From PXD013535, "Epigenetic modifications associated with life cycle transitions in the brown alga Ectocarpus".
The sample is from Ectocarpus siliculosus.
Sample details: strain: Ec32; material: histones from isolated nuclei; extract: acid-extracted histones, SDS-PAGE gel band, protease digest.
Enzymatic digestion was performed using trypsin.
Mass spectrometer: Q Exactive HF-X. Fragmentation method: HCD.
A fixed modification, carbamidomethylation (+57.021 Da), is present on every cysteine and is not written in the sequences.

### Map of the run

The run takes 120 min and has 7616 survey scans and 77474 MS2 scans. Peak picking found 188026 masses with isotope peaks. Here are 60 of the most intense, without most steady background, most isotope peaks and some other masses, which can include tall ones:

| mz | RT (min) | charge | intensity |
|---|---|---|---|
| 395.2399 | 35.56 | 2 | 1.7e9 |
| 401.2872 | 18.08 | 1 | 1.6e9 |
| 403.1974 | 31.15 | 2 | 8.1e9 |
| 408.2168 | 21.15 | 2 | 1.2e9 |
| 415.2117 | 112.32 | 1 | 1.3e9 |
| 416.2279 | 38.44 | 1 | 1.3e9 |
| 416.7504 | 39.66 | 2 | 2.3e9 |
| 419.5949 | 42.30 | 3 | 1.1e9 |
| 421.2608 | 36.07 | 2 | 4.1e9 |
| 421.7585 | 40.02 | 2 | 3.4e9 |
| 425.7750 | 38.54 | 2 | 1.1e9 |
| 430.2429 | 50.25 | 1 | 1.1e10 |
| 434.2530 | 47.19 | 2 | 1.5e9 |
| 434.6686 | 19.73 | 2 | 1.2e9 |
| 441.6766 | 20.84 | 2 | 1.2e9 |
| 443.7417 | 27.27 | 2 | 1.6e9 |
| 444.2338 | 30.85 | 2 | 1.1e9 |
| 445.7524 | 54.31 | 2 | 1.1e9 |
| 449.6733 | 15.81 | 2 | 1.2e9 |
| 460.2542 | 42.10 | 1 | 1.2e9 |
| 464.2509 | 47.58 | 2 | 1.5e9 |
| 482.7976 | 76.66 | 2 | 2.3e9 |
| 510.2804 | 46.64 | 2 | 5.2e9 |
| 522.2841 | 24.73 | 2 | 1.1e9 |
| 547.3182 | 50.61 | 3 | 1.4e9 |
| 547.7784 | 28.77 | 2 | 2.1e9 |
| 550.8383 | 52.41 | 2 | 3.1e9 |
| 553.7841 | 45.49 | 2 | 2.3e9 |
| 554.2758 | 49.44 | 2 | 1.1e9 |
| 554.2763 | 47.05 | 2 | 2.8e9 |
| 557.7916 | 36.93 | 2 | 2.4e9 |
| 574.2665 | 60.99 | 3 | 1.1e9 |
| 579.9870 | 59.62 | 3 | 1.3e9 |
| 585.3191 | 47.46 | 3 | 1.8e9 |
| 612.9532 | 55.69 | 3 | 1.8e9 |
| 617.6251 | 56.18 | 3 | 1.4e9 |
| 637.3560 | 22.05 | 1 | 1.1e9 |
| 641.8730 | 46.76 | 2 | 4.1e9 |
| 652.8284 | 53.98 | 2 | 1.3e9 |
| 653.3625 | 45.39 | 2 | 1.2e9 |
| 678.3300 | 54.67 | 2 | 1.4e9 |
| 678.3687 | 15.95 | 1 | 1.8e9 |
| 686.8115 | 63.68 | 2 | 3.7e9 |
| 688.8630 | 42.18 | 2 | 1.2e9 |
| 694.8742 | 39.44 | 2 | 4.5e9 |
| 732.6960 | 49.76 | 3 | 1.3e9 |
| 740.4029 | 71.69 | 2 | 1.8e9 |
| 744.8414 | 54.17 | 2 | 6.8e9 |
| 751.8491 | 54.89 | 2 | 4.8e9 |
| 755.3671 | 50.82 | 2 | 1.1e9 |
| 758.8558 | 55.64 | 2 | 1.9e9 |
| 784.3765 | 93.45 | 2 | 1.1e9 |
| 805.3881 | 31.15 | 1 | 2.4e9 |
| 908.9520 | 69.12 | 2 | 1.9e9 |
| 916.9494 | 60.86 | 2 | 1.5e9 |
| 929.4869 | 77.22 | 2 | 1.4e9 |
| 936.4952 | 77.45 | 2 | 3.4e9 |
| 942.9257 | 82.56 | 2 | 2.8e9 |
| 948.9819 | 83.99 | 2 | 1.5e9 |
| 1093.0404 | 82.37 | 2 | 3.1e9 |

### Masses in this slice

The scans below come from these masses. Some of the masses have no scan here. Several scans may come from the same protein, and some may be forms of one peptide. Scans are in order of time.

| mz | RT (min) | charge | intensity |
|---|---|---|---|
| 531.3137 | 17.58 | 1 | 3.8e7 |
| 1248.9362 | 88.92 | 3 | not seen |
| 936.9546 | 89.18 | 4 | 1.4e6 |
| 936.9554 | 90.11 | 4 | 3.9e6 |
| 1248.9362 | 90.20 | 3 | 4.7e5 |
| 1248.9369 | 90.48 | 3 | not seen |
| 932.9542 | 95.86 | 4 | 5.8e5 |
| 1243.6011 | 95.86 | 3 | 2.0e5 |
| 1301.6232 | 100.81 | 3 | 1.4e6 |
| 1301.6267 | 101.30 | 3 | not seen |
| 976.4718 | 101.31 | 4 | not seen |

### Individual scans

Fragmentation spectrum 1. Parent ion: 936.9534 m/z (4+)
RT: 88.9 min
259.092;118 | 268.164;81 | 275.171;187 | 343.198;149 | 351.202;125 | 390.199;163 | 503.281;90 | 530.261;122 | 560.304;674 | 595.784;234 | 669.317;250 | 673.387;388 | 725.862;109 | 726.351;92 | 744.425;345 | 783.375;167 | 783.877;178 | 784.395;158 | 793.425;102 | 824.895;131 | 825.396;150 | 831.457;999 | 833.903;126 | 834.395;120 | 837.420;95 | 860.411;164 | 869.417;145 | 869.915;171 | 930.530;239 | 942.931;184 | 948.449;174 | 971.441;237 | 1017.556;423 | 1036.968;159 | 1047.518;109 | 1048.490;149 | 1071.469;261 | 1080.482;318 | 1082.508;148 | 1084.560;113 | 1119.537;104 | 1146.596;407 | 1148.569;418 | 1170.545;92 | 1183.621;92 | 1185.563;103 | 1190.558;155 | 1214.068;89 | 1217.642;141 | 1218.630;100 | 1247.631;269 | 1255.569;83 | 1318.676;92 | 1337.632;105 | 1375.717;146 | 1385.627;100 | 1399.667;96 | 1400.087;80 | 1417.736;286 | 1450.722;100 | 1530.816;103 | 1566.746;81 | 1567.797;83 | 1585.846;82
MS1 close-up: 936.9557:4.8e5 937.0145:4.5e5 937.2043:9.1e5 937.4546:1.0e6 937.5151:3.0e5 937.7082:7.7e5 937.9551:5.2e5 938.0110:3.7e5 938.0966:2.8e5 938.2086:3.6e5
Match: LGLM[Oxidation]DHLHDAAFLDTAM[Oxidation]GMSPLGTAESVSALGLDGAK
ID confidence: 0.95
From: Mitochondrial Processing Peptidase beta subunit (MPP, D8LCM5)
Peak labels: 268.164 -> int PLG; 275.171 -> y_3; 390.199 -> y_4; 503.281 -> y_5; 560.304 -> y_6; 595.784 -> b_11++; 669.317 -> b_12++; 673.387 -> y_7; 725.862 -> b_13++; 744.425 -> y_8; 783.375 -> b_14++; 783.877 -> b_14++ M+1; 793.425 -> y_17++; 824.895 -> b_15-H2O++; 825.396 -> b_15-H2O++ M+1; 831.457 -> y_9; 833.903 -> b_15++; 860.411 -> b_16-H2O++; 869.417 -> b_16++; 869.915 -> b_16++ M+1; 930.530 -> y_10; 942.931 -> b_17++; 971.441 -> b_18++; 1017.556 -> y_11; 1036.968 -> b_19++; 1048.490 -> b_9; 1071.469 -> b_20-H2O++; 1080.482 -> b_20++; 1119.537 -> b_10; 1146.596 -> y_12; 1185.563 -> b_22++; 1190.558 -> b_11; 1214.068 -> b_23++; 1217.642 -> y_13; 1255.569 -> b_24-H2O++; 1318.676 -> y_14; 1337.632 -> b_12; 1375.717 -> y_15; 1450.722 -> b_13; 1585.846 -> y_17
Another precursor seems to contribute: GSVVLGLVTVTM[Oxidation]AVGYYK [z=2] - 343.198 -> b_4; 530.261 -> y_4; 948.449 -> y_8; 1047.518 -> y_9; 1148.569 -> y_10; 1247.631 -> y_11; 1417.736 -> y_13; 1530.816 -> y_14

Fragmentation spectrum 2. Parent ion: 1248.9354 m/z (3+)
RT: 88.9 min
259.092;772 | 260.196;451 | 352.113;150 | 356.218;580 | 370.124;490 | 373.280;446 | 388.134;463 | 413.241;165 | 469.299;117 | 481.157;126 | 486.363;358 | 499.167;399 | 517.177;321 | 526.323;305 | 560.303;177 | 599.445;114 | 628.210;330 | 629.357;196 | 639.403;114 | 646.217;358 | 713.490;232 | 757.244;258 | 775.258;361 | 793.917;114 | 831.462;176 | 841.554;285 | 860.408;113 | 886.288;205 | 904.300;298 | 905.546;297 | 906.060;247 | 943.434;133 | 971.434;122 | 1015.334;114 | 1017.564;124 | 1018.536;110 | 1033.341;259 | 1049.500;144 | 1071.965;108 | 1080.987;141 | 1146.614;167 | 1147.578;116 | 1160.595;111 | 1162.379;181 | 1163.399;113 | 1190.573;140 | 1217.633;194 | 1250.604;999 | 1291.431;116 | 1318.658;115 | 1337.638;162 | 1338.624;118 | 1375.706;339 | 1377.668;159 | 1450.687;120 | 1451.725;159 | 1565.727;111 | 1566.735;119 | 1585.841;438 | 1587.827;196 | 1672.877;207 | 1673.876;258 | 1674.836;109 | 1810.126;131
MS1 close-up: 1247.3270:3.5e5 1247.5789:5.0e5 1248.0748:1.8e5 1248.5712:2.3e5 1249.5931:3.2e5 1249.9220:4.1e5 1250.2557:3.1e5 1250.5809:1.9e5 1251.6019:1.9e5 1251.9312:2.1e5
Same neutral mass as scan 1, at another charge and at about the same time. Shared peaks include that scan's b_18++, y_6, y_9, y_11, y_12, y_13, y_15 and y_17.
Match: LGLM[Oxidation]DHLHDAAFLDTAM[Oxidation]GMSPLGTAESVSALGLDGAK
ID confidence: 0.75
Runners-up: LGLM[Oxidation]DHLHDAAFLDTAMGM[Oxidation]SPLGTAESVSALGLDGAK (0.15)
The site of the modification is ambiguous.
From: Mitochondrial Processing Peptidase beta subunit (MPP, D8LCM5)
Peak labels, assuming the first: 560.303 -> y_6; 831.462 -> y_9; 860.408 -> b_16-H2O++; 971.434 -> b_18++; 1017.564 -> y_11; 1146.614 -> y_12; 1190.573 -> b_11; 1217.633 -> y_13; 1337.638 -> b_12; 1375.706 -> y_15; 1450.687 -> b_13; 1565.727 -> b_14; 1566.735 -> b_14 M+1; 1585.841 -> y_17; 1672.877 -> y_18; 1673.876 -> y_18 M+1

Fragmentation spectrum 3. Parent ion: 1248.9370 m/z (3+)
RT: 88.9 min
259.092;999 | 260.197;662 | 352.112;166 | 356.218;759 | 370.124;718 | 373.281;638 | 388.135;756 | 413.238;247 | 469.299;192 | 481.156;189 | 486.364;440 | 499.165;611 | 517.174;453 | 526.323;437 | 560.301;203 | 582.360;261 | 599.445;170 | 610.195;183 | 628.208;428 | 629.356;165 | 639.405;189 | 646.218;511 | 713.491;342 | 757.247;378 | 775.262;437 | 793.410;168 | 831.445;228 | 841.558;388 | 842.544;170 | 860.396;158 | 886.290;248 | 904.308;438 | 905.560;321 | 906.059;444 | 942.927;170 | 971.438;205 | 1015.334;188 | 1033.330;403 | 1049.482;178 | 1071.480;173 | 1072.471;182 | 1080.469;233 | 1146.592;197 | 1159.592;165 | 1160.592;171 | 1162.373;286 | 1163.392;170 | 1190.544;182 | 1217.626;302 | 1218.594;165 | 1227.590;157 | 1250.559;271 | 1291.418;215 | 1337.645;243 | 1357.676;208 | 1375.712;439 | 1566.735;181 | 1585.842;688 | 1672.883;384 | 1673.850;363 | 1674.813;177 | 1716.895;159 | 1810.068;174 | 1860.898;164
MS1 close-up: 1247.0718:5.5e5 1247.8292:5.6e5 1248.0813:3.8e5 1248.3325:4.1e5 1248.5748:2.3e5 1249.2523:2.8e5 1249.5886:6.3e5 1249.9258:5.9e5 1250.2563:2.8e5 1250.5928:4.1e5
Same neutral mass as scan 1, in a different charge state and at about the same time. Shared peaks include that scan's b_20++, y_6, y_9, y_12, y_13, y_15, y_17 and y_17++.
Match: LGLM[Oxidation]DHLHDAAFLDTAM[Oxidation]GMSPLGTAESVSALGLDGAK
ID confidence: 0.90
From: Mitochondrial Processing Peptidase beta subunit (MPP, D8LCM5)
Peak labels: 560.301 -> y_6; 793.410 -> y_17++; 831.445 -> y_9; 860.396 -> b_16-H2O++; 942.927 -> b_17++; 971.438 -> b_18++; 1071.480 -> b_20-H2O++; 1080.469 -> b_20++; 1146.592 -> y_12; 1190.544 -> b_11; 1217.626 -> y_13; 1227.590 -> p-CH4SO+++; 1337.645 -> b_12; 1357.676 -> y_15-H2O; 1375.712 -> y_15; 1585.842 -> y_17; 1672.883 -> y_18; 1860.898 -> y_20

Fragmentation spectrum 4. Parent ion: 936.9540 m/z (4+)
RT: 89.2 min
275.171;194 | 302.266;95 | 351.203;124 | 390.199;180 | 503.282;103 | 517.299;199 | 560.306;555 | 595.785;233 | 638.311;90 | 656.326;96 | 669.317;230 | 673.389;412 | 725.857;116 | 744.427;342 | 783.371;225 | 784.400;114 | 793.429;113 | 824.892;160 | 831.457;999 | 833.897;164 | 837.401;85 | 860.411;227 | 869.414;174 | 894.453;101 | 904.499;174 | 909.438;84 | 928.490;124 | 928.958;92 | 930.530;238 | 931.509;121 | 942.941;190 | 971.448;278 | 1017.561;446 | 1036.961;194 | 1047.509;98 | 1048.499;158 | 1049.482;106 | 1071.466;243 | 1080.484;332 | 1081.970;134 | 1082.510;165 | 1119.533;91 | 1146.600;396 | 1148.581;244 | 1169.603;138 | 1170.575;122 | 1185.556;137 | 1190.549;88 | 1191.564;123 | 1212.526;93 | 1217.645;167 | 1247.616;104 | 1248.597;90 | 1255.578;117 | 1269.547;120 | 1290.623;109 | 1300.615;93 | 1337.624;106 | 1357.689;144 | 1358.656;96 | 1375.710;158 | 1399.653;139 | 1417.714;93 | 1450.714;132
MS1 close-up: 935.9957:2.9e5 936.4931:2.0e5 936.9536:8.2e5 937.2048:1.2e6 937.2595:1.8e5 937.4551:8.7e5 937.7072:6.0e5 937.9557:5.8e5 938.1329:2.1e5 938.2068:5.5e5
The same neutral mass as scan 3, in a different charge state and at about the same time. The peaks in common include scan 3's b_17++, b_18++, b_20++, y_6, y_9, y_12, y_13 and y_15.
Match: LGLM[Oxidation]DHLHDAAFLDTAM[Oxidation]GMSPLGTAESVSALGLDGAK
ID confidence: 0.98
From: Mitochondrial Processing Peptidase beta subunit (MPP, D8LCM5)
Peak labels: 275.171 -> y_3; 390.199 -> y_4; 503.282 -> y_5; 560.306 -> y_6; 595.785 -> b_11++; 669.317 -> b_12++; 673.389 -> y_7; 725.857 -> b_13++; 744.427 -> y_8; 783.371 -> b_14++; 793.429 -> y_17++; 824.892 -> b_15-H2O++; 831.457 -> y_9; 833.897 -> b_15++; 860.411 -> b_16-H2O++; 869.414 -> b_16++; 930.530 -> y_10; 942.941 -> b_17++; 971.448 -> b_18++; 1017.561 -> y_11; 1036.961 -> b_19++; 1048.499 -> b_9; 1071.466 -> b_20-H2O++; 1080.484 -> b_20++; 1119.533 -> b_10; 1146.600 -> y_12; 1185.556 -> b_22++; 1190.549 -> b_11; 1217.645 -> y_13; 1255.578 -> b_24-H2O++; 1337.624 -> b_12; 1357.689 -> y_15-H2O; 1375.710 -> y_15; 1450.714 -> b_13

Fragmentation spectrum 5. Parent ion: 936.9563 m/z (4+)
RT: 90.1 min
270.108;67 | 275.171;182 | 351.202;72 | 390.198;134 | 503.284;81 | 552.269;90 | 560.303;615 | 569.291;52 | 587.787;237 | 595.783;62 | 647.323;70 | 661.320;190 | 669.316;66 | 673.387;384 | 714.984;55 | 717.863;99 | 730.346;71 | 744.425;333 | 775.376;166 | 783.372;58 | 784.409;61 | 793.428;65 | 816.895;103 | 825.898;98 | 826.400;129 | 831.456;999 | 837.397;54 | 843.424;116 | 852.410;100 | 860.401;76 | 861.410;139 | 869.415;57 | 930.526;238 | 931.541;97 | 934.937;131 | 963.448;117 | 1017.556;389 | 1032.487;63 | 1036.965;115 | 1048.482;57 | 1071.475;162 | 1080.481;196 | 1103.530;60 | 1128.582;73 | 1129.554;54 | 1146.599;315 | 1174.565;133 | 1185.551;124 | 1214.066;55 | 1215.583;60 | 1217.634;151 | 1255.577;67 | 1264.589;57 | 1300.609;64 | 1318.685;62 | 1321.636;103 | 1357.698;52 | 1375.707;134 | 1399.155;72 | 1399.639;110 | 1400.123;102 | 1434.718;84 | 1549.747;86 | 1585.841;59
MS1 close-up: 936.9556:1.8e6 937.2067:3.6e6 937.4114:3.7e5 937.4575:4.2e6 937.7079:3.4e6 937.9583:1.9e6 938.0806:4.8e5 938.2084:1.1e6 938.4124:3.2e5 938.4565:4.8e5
The same neutral mass as scan 3, at another charge. A modification may sit on another residue here, which would move the fragments between the two sites. Shared peaks include scan 3's b_20++, y_6, y_9, y_12, y_13, y_15, y_17 and y_17++.
Match: LGLMDHLHDAAFLDTAM[Oxidation]GM[Oxidation]SPLGTAESVSALGLDGAK
ID confidence: 0.99
From: Mitochondrial Processing Peptidase beta subunit (MPP, D8LCM5)
Peak labels: 275.171 -> y_3; 390.198 -> y_4; 503.284 -> y_5; 552.269 -> b_10++; 560.303 -> y_6; 569.291 -> int PLGTAE; 587.787 -> b_11++; 661.320 -> b_12++; 673.387 -> y_7; 717.863 -> b_13++; 744.425 -> y_8; 775.376 -> b_14++; 793.428 -> y_17++; 816.895 -> b_15-H2O++; 825.898 -> b_15++; 826.400 -> b_15++ M+1; 831.456 -> y_9; 852.410 -> b_16-H2O++; 930.526 -> y_10; 934.937 -> b_17++; 963.448 -> b_18++; 1017.556 -> y_11; 1032.487 -> b_9; 1036.965 -> b_19++; 1071.475 -> b_20-H2O++; 1080.481 -> b_20++; 1103.530 -> b_10; 1128.582 -> y_12-H2O; 1146.599 -> y_12; 1174.565 -> b_11; 1185.551 -> b_22++; 1214.066 -> b_23++; 1217.634 -> y_13; 1255.577 -> b_24-H2O++; 1264.589 -> b_24++; 1318.685 -> y_14; 1321.636 -> b_12; 1357.698 -> y_15-H2O; 1375.707 -> y_15; 1434.718 -> b_13; 1549.747 -> b_14; 1585.841 -> y_17

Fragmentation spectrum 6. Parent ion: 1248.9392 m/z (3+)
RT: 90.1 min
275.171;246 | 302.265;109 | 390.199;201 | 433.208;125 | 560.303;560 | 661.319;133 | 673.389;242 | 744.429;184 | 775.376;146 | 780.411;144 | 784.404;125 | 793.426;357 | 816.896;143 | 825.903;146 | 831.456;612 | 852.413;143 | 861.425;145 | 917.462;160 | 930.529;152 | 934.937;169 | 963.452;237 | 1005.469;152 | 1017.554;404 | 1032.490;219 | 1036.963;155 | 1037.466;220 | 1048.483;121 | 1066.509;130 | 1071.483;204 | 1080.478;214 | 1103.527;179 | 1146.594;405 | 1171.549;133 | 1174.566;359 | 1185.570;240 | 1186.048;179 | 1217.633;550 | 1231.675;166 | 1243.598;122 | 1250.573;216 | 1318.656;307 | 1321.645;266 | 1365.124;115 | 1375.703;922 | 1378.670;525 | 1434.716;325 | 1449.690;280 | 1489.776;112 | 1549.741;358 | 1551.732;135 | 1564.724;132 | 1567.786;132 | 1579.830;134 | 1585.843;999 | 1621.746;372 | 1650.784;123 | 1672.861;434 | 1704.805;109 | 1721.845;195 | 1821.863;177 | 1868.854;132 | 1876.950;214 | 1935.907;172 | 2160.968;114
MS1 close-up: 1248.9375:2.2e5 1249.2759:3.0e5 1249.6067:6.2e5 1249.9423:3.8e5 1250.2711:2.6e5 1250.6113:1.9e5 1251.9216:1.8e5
Same neutral mass as scan 5, in a different charge state and at about the same time. Shared peaks include scan 5's y_9, y_10, y_11, y_12, y_13, y_15, y_17 and y_17++.
Match: LGLMDHLHDAAFLDTAM[Oxidation]GM[Oxidation]SPLGTAESVSALGLDGAK
ID confidence: 0.99
From: Mitochondrial Processing Peptidase beta subunit (MPP, D8LCM5)
Peak labels: 275.171 -> y_3; 390.199 -> y_4; 560.303 -> y_6; 661.319 -> b_12++; 673.389 -> y_7; 744.429 -> y_8; 775.376 -> b_14++; 780.411 -> b_7; 793.426 -> y_17++; 816.896 -> b_15-H2O++; 825.903 -> b_15++; 831.456 -> y_9; 852.413 -> b_16-H2O++; 861.425 -> b_16++; 917.462 -> b_8; 930.529 -> y_10; 934.937 -> b_17++; 963.452 -> b_18++; 1017.554 -> y_11; 1032.490 -> b_9; 1036.963 -> b_19++; 1037.466 -> b_19++ M+1; 1071.483 -> b_20-H2O++; 1080.478 -> b_20++; 1103.527 -> b_10; 1146.594 -> y_12; 1174.566 -> b_11; 1217.633 -> y_13; 1321.645 -> b_12; 1375.703 -> y_15; 1434.716 -> b_13; 1549.741 -> b_14; 1585.843 -> y_17; 1621.746 -> b_32++; 1650.784 -> b_15; 1672.861 -> y_18; 1721.845 -> b_16; 1868.854 -> b_17; 1876.950 -> y_20

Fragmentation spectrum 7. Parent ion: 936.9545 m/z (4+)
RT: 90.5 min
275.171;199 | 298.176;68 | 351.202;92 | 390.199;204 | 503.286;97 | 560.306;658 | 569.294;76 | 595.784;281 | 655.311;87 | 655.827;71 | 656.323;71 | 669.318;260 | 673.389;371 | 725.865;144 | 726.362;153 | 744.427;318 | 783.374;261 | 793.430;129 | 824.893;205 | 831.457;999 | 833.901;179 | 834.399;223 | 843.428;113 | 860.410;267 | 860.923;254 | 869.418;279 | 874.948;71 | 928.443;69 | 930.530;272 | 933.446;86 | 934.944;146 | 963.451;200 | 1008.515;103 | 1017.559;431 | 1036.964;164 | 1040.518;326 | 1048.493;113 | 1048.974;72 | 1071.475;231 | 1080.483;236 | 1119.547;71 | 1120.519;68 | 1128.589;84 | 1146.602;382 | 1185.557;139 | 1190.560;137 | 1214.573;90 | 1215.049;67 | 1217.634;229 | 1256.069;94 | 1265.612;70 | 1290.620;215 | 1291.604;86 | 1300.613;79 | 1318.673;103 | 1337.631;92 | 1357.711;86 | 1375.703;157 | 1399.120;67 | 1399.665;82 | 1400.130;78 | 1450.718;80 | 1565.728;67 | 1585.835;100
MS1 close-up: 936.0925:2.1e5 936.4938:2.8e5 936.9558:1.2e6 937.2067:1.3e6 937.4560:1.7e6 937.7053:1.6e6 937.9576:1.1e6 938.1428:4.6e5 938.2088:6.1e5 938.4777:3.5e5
The same neutral mass as scan 3, in a different charge state, but 2 min later. A modification may sit on another residue here, which would move the fragments between the two sites. Shared peaks include scan 3's b_12, b_20++, y_6, y_9, y_12, y_13, y_15 and y_17.
Match: LGLM[Oxidation]DHLHDAAFLDTAMGM[Oxidation]SPLGTAESVSALGLDGAK
ID confidence: 0.98
From: Mitochondrial Processing Peptidase beta subunit (MPP, D8LCM5)
Peak labels: 275.171 -> y_3; 298.176 -> int SPL; 390.199 -> y_4; 503.286 -> y_5; 560.306 -> y_6; 569.294 -> int PLGTAE; 595.784 -> b_11++; 669.318 -> b_12++; 673.389 -> y_7; 725.865 -> b_13++; 726.362 -> b_13++ M+1; 744.427 -> y_8; 783.374 -> b_14++; 793.430 -> y_17++; 824.893 -> b_15-H2O++; 831.457 -> y_9; 833.901 -> b_15++; 834.399 -> b_15++ M+1; 860.410 -> b_16-H2O++; 869.418 -> b_16++; 930.530 -> y_10; 934.944 -> b_17++; 963.451 -> b_18++; 1017.559 -> y_11; 1036.964 -> b_19++; 1048.493 -> b_9; 1071.475 -> b_20-H2O++; 1080.483 -> b_20++; 1128.589 -> y_12-H2O; 1146.602 -> y_12; 1185.557 -> b_22++; 1190.560 -> b_11; 1217.634 -> y_13; 1318.673 -> y_14; 1337.631 -> b_12; 1357.711 -> y_15-H2O; 1375.703 -> y_15; 1399.120 -> b_27-H2O++; 1450.718 -> b_13; 1565.728 -> b_14; 1585.835 -> y_17

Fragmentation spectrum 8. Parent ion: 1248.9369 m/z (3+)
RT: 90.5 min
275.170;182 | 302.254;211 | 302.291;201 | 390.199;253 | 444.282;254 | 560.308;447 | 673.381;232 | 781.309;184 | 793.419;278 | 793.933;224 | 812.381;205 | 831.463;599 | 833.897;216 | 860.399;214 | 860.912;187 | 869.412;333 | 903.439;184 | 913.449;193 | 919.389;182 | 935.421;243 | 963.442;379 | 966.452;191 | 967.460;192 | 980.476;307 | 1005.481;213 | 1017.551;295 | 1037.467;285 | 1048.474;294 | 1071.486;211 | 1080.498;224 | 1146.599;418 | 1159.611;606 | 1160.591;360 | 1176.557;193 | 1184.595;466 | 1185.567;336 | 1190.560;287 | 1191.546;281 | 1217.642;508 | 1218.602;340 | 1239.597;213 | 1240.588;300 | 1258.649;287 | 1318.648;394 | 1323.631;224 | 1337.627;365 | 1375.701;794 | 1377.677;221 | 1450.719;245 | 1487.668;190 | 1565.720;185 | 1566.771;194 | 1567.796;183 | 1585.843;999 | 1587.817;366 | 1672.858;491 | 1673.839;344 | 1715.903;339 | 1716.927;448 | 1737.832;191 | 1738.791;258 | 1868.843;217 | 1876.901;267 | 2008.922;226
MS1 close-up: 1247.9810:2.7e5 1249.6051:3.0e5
Same neutral mass as scan 7, in a different charge state and at about the same time. Shared peaks include scan 7's y_7, y_9, y_11, y_12, y_13, y_15, y_17 and y_17++.
Match: LGLM[Oxidation]DHLHDAAFLDTAMGM[Oxidation]SPLGTAESVSALGLDGAK
ID confidence: 0.85
Runners-up: LGLM[Oxidation]DHLHDAAFLDTAM[Oxidation]GMSPLGTAESVSALGLDGAK (0.10)
The site of the modification is ambiguous.
From: Mitochondrial Processing Peptidase beta subunit (MPP, D8LCM5)
Peak labels, assuming the first: 275.170 -> y_3; 390.199 -> y_4; 560.308 -> y_6; 673.381 -> y_7; 793.419 -> y_17++; 831.463 -> y_9; 833.897 -> b_15++; 860.399 -> b_16-H2O++; 869.412 -> b_16++; 963.442 -> b_18++; 1017.551 -> y_11; 1048.474 -> b_9; 1071.486 -> b_20-H2O++; 1080.498 -> b_20++; 1146.599 -> y_12; 1176.557 -> b_22-H2O++; 1185.567 -> b_22++; 1190.560 -> b_11; 1217.642 -> y_13; 1337.627 -> b_12; 1375.701 -> y_15; 1450.719 -> b_13; 1565.720 -> b_14; 1585.843 -> y_17; 1672.858 -> y_18; 1737.832 -> b_16; 1868.843 -> b_17; 1876.901 -> y_20; 2008.922 -> b_19-CH4SO

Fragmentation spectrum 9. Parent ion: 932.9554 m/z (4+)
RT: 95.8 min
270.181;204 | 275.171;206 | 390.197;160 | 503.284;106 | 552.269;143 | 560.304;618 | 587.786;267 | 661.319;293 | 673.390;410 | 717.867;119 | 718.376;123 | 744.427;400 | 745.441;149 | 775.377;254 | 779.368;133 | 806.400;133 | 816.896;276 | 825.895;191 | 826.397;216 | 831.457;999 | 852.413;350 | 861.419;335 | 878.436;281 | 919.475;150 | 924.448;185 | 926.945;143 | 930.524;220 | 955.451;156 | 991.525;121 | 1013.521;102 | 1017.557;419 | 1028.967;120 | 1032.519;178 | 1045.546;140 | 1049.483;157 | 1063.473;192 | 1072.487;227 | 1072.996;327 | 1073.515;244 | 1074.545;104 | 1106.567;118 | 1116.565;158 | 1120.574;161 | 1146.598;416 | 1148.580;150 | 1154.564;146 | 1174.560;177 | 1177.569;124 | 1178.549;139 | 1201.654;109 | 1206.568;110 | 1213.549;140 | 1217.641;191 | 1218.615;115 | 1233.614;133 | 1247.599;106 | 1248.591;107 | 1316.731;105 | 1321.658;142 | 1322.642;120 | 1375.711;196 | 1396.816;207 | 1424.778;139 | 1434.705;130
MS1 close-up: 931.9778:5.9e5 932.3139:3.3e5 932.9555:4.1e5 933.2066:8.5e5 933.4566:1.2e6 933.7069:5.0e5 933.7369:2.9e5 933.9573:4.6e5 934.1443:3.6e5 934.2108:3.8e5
Relative to scan 1, the neutral mass is about 15.99 Da lighter. Shared peaks include scan 1's y_7, y_8, y_9, y_10, y_11, y_12, y_13 and y_15. Shifted by that mass, divided by the ion's charge: scan 1's b_11 to 1174.560, b_11++ to 587.786, b_12 to 1321.658, b_12++ to 661.319, b_13 to 1434.705.
Match: LGLMDHLHDAAFLDTAMGM[Oxidation]SPLGTAESVSALGLDGAK
ID confidence: 0.95
From: Mitochondrial Processing Peptidase beta subunit (MPP, D8LCM5)
Peak labels: 275.171 -> y_3; 390.197 -> y_4; 503.284 -> y_5; 552.269 -> b_10++; 560.304 -> y_6; 587.786 -> b_11++; 661.319 -> b_12++; 673.390 -> y_7; 717.867 -> b_13++; 744.427 -> y_8; 775.377 -> b_14++; 816.896 -> b_15-H2O++; 825.895 -> b_15++; 826.397 -> b_15++ M+1; 831.457 -> y_9; 852.413 -> b_16-H2O++; 861.419 -> b_16++; 926.945 -> b_17++; 930.524 -> y_10; 955.451 -> b_18++; 1017.557 -> y_11; 1028.967 -> b_19++; 1063.473 -> b_20-H2O++; 1072.487 -> b_20++; 1072.996 -> b_20++ M+1; 1146.598 -> y_12; 1174.560 -> b_11; 1177.569 -> b_22++; 1217.641 -> y_13; 1247.599 -> b_24-H2O++; 1321.658 -> b_12; 1375.711 -> y_15; 1434.705 -> b_13

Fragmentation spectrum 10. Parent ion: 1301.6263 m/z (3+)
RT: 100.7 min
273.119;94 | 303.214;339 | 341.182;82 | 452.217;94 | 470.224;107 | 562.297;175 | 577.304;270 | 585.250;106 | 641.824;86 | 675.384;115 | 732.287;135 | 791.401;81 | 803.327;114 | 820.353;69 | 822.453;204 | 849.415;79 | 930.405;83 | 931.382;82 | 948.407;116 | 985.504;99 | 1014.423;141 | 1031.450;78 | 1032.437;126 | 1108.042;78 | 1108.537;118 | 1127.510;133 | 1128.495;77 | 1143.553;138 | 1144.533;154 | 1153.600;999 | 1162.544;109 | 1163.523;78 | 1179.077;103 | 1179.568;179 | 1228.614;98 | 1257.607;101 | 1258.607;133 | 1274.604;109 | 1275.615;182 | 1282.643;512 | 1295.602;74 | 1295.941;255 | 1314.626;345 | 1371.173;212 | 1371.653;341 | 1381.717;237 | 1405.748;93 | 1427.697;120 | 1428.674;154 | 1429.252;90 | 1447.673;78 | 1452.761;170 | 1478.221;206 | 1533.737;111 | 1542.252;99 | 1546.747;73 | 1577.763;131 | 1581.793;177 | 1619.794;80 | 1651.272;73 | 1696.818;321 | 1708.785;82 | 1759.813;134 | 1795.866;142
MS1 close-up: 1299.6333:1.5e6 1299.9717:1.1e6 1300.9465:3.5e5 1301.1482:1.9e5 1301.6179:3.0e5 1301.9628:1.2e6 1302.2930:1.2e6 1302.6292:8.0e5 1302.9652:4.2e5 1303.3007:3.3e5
Match: QGSLTDM[Oxidation]AQTLLGDVAASSSSAVDEAVEPAYFLGSDKR
ID confidence: 0.99
From: Mitochondrial Processing Peptidase beta subunit (MPP, D8LCM5)
Peak labels: 273.119 -> b_3; 303.214 -> y_2; 470.224 -> b_5-NH3; 562.297 -> y_5; 577.304 -> y_10++; 585.250 -> b_6-NH3; 641.824 -> y_11++; 675.384 -> y_6; 732.287 -> b_7-NH3; 791.401 -> y_14++; 803.327 -> b_8-NH3; 820.353 -> b_8; 822.453 -> y_7; 930.405 -> b_9-H2O; 931.382 -> b_9-NH3; 948.407 -> b_9; 985.504 -> y_8; 1031.450 -> b_10-H2O; 1032.437 -> b_10-NH3; 1108.042 -> y_21++; 1108.537 -> y_21++ M+1; 1143.553 -> y_22++; 1144.533 -> b_11-H2O; 1153.600 -> y_10; 1162.544 -> b_11; 1179.077 -> y_23++; 1228.614 -> y_24++; 1257.607 -> b_12-H2O; 1258.607 -> b_12-NH3; 1275.615 -> b_12; 1282.643 -> y_11; 1295.602 -> p-H2O+++; 1295.941 -> p-NH3+++; 1314.626 -> y_26++; 1371.173 -> y_27++; 1381.717 -> y_12; 1427.697 -> y_28++; 1447.673 -> b_14; 1452.761 -> y_13; 1478.221 -> y_29++; 1533.737 -> y_30-NH3++; 1542.252 -> y_30++; 1546.747 -> b_15; 1577.763 -> y_31++; 1581.793 -> y_14; 1651.272 -> y_32++; 1696.818 -> y_15; 1708.785 -> y_33++; 1795.866 -> y_16

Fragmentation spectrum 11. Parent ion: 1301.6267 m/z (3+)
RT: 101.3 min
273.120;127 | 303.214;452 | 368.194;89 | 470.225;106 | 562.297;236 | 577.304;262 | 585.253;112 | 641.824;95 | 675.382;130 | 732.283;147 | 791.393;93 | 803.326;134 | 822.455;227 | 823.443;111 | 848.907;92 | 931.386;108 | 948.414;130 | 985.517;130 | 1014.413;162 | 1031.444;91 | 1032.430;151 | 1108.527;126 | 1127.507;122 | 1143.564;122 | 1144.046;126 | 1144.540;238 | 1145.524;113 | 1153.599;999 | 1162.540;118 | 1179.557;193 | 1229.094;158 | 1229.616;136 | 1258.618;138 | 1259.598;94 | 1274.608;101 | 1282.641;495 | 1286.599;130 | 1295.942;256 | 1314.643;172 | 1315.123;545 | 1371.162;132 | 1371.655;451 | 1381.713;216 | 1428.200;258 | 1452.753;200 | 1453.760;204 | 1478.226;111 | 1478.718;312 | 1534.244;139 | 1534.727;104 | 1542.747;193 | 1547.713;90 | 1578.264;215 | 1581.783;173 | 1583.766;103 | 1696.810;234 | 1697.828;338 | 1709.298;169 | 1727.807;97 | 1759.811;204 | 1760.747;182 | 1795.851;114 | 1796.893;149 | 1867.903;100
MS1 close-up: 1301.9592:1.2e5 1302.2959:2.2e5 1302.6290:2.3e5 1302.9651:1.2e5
The same precursor as scan 10. Shared peaks include scan 10's y_14, y_14++, y_15, y_16, y_22++, y_26++, y_27++ and y_29++.
Match: QGSLTDM[Oxidation]AQTLLGDVAASSSSAVDEAVEPAYFLGSDKR
ID confidence: 0.90
From: Mitochondrial Processing Peptidase beta subunit (MPP, D8LCM5)
Peak labels: 273.120 -> b_3; 303.214 -> y_2; 368.194 -> b_4-H2O; 470.225 -> b_5-NH3; 562.297 -> y_5; 577.304 -> y_10++; 585.253 -> b_6-NH3; 641.824 -> y_11++; 675.382 -> y_6; 732.283 -> b_7-NH3; 791.393 -> y_14++; 803.326 -> b_8-NH3; 822.455 -> y_7; 848.907 -> y_15++; 931.386 -> b_9-NH3; 948.414 -> b_9; 985.517 -> y_8; 1031.444 -> b_10-H2O; 1032.430 -> b_10-NH3; 1143.564 -> y_22++; 1144.540 -> b_11-H2O; 1145.524 -> b_11-NH3; 1153.599 -> y_10; 1162.540 -> b_11; 1258.618 -> b_12-NH3; 1282.641 -> y_11; 1295.942 -> p-NH3+++; 1314.643 -> y_26++; 1371.162 -> y_27++; 1381.713 -> y_12; 1452.753 -> y_13; 1453.760 -> y_13 M+1; 1478.226 -> y_29++; 1478.718 -> y_29++ M+1; 1581.783 -> y_14; 1696.810 -> y_15; 1795.851 -> y_16

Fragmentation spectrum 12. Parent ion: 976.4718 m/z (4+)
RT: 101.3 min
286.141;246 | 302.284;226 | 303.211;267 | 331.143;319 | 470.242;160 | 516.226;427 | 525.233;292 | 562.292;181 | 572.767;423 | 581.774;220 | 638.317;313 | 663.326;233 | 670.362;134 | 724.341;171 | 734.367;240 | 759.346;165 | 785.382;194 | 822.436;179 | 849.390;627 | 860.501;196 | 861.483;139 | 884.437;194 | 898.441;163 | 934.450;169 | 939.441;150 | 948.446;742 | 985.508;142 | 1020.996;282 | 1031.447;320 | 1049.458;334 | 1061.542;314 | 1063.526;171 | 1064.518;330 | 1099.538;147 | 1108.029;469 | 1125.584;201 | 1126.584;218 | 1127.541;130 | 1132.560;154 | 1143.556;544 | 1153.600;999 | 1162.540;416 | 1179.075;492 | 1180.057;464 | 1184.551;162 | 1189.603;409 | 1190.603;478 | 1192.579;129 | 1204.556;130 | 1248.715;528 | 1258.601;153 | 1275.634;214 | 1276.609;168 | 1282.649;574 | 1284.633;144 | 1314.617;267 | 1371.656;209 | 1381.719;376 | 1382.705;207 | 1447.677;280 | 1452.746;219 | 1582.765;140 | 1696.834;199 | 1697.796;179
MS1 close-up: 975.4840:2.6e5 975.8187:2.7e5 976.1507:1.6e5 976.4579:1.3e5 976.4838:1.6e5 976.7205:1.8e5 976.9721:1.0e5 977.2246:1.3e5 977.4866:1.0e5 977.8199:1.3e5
The same neutral mass as scan 11, in a different charge state and at about the same time. The peaks in common include that scan's y_8, y_10, y_11, y_12, y_13, y_15, y_22++ and y_26++.
Match: QGSLTDM[Oxidation]AQTLLGDVAASSSSAVDEAVEPAYFLGSDKR
ID confidence: 0.99
From: Mitochondrial Processing Peptidase beta subunit (MPP, D8LCM5)
Peak labels: 286.141 -> int LGD; 303.211 -> y_2; 562.292 -> y_5; 822.436 -> y_7; 898.441 -> y_16++; 985.508 -> y_8; 1020.996 -> y_19++; 1031.447 -> b_10-H2O; 1049.458 -> b_10; 1064.518 -> y_20++; 1099.538 -> y_21-NH3++; 1108.029 -> y_21++; 1143.556 -> y_22++; 1153.600 -> y_10; 1162.540 -> b_11; 1179.075 -> y_23++; 1258.601 -> b_12-NH3; 1275.634 -> b_12; 1282.649 -> y_11; 1314.617 -> y_26++; 1381.719 -> y_12; 1447.677 -> b_14; 1452.746 -> y_13; 1696.834 -> y_15

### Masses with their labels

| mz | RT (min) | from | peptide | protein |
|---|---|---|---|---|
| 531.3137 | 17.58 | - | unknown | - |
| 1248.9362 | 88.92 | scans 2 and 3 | LGLM[Oxidation]DHLHDAAFLDTAM[Oxidation]GMSPLGTAESVSALGLDGAK | MPP |
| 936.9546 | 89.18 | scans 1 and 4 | LGLM[Oxidation]DHLHDAAFLDTAM[Oxidation]GMSPLGTAESVSALGLDGAK | MPP |
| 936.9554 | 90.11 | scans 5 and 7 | LGLMDHLHDAAFLDTAM[Oxidation]GM[Oxidation]SPLGTAESVSALGLDGAK | MPP |
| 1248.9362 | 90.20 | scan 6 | LGLMDHLHDAAFLDTAM[Oxidation]GM[Oxidation]SPLGTAESVSALGLDGAK | MPP |
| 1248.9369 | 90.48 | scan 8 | LGLM[Oxidation]DHLHDAAFLDTAMGM[Oxidation]SPLGTAESVSALGLDGAK (site uncertain) | MPP |
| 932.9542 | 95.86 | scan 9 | LGLMDHLHDAAFLDTAMGM[Oxidation]SPLGTAESVSALGLDGAK | MPP |
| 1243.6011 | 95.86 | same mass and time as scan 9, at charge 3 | LGLMDHLHDAAFLDTAMGM[Oxidation]SPLGTAESVSALGLDGAK | MPP |
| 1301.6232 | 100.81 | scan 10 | QGSLTDM[Oxidation]AQTLLGDVAASSSSAVDEAVEPAYFLGSDKR | MPP |
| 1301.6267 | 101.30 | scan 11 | QGSLTDM[Oxidation]AQTLLGDVAASSSSAVDEAVEPAYFLGSDKR | MPP |
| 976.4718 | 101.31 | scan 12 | QGSLTDM[Oxidation]AQTLLGDVAASSSSAVDEAVEPAYFLGSDKR | MPP |

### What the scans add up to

- Scans 1, 2, 3, 4, 5, 6, 7, 8, 9, 10, 11 and 12: 2 peptides of Mitochondrial Processing Peptidase beta subunit (MPP, D8LCM5). These scans cover residues 182-218 and 240-277 of its 482 residues.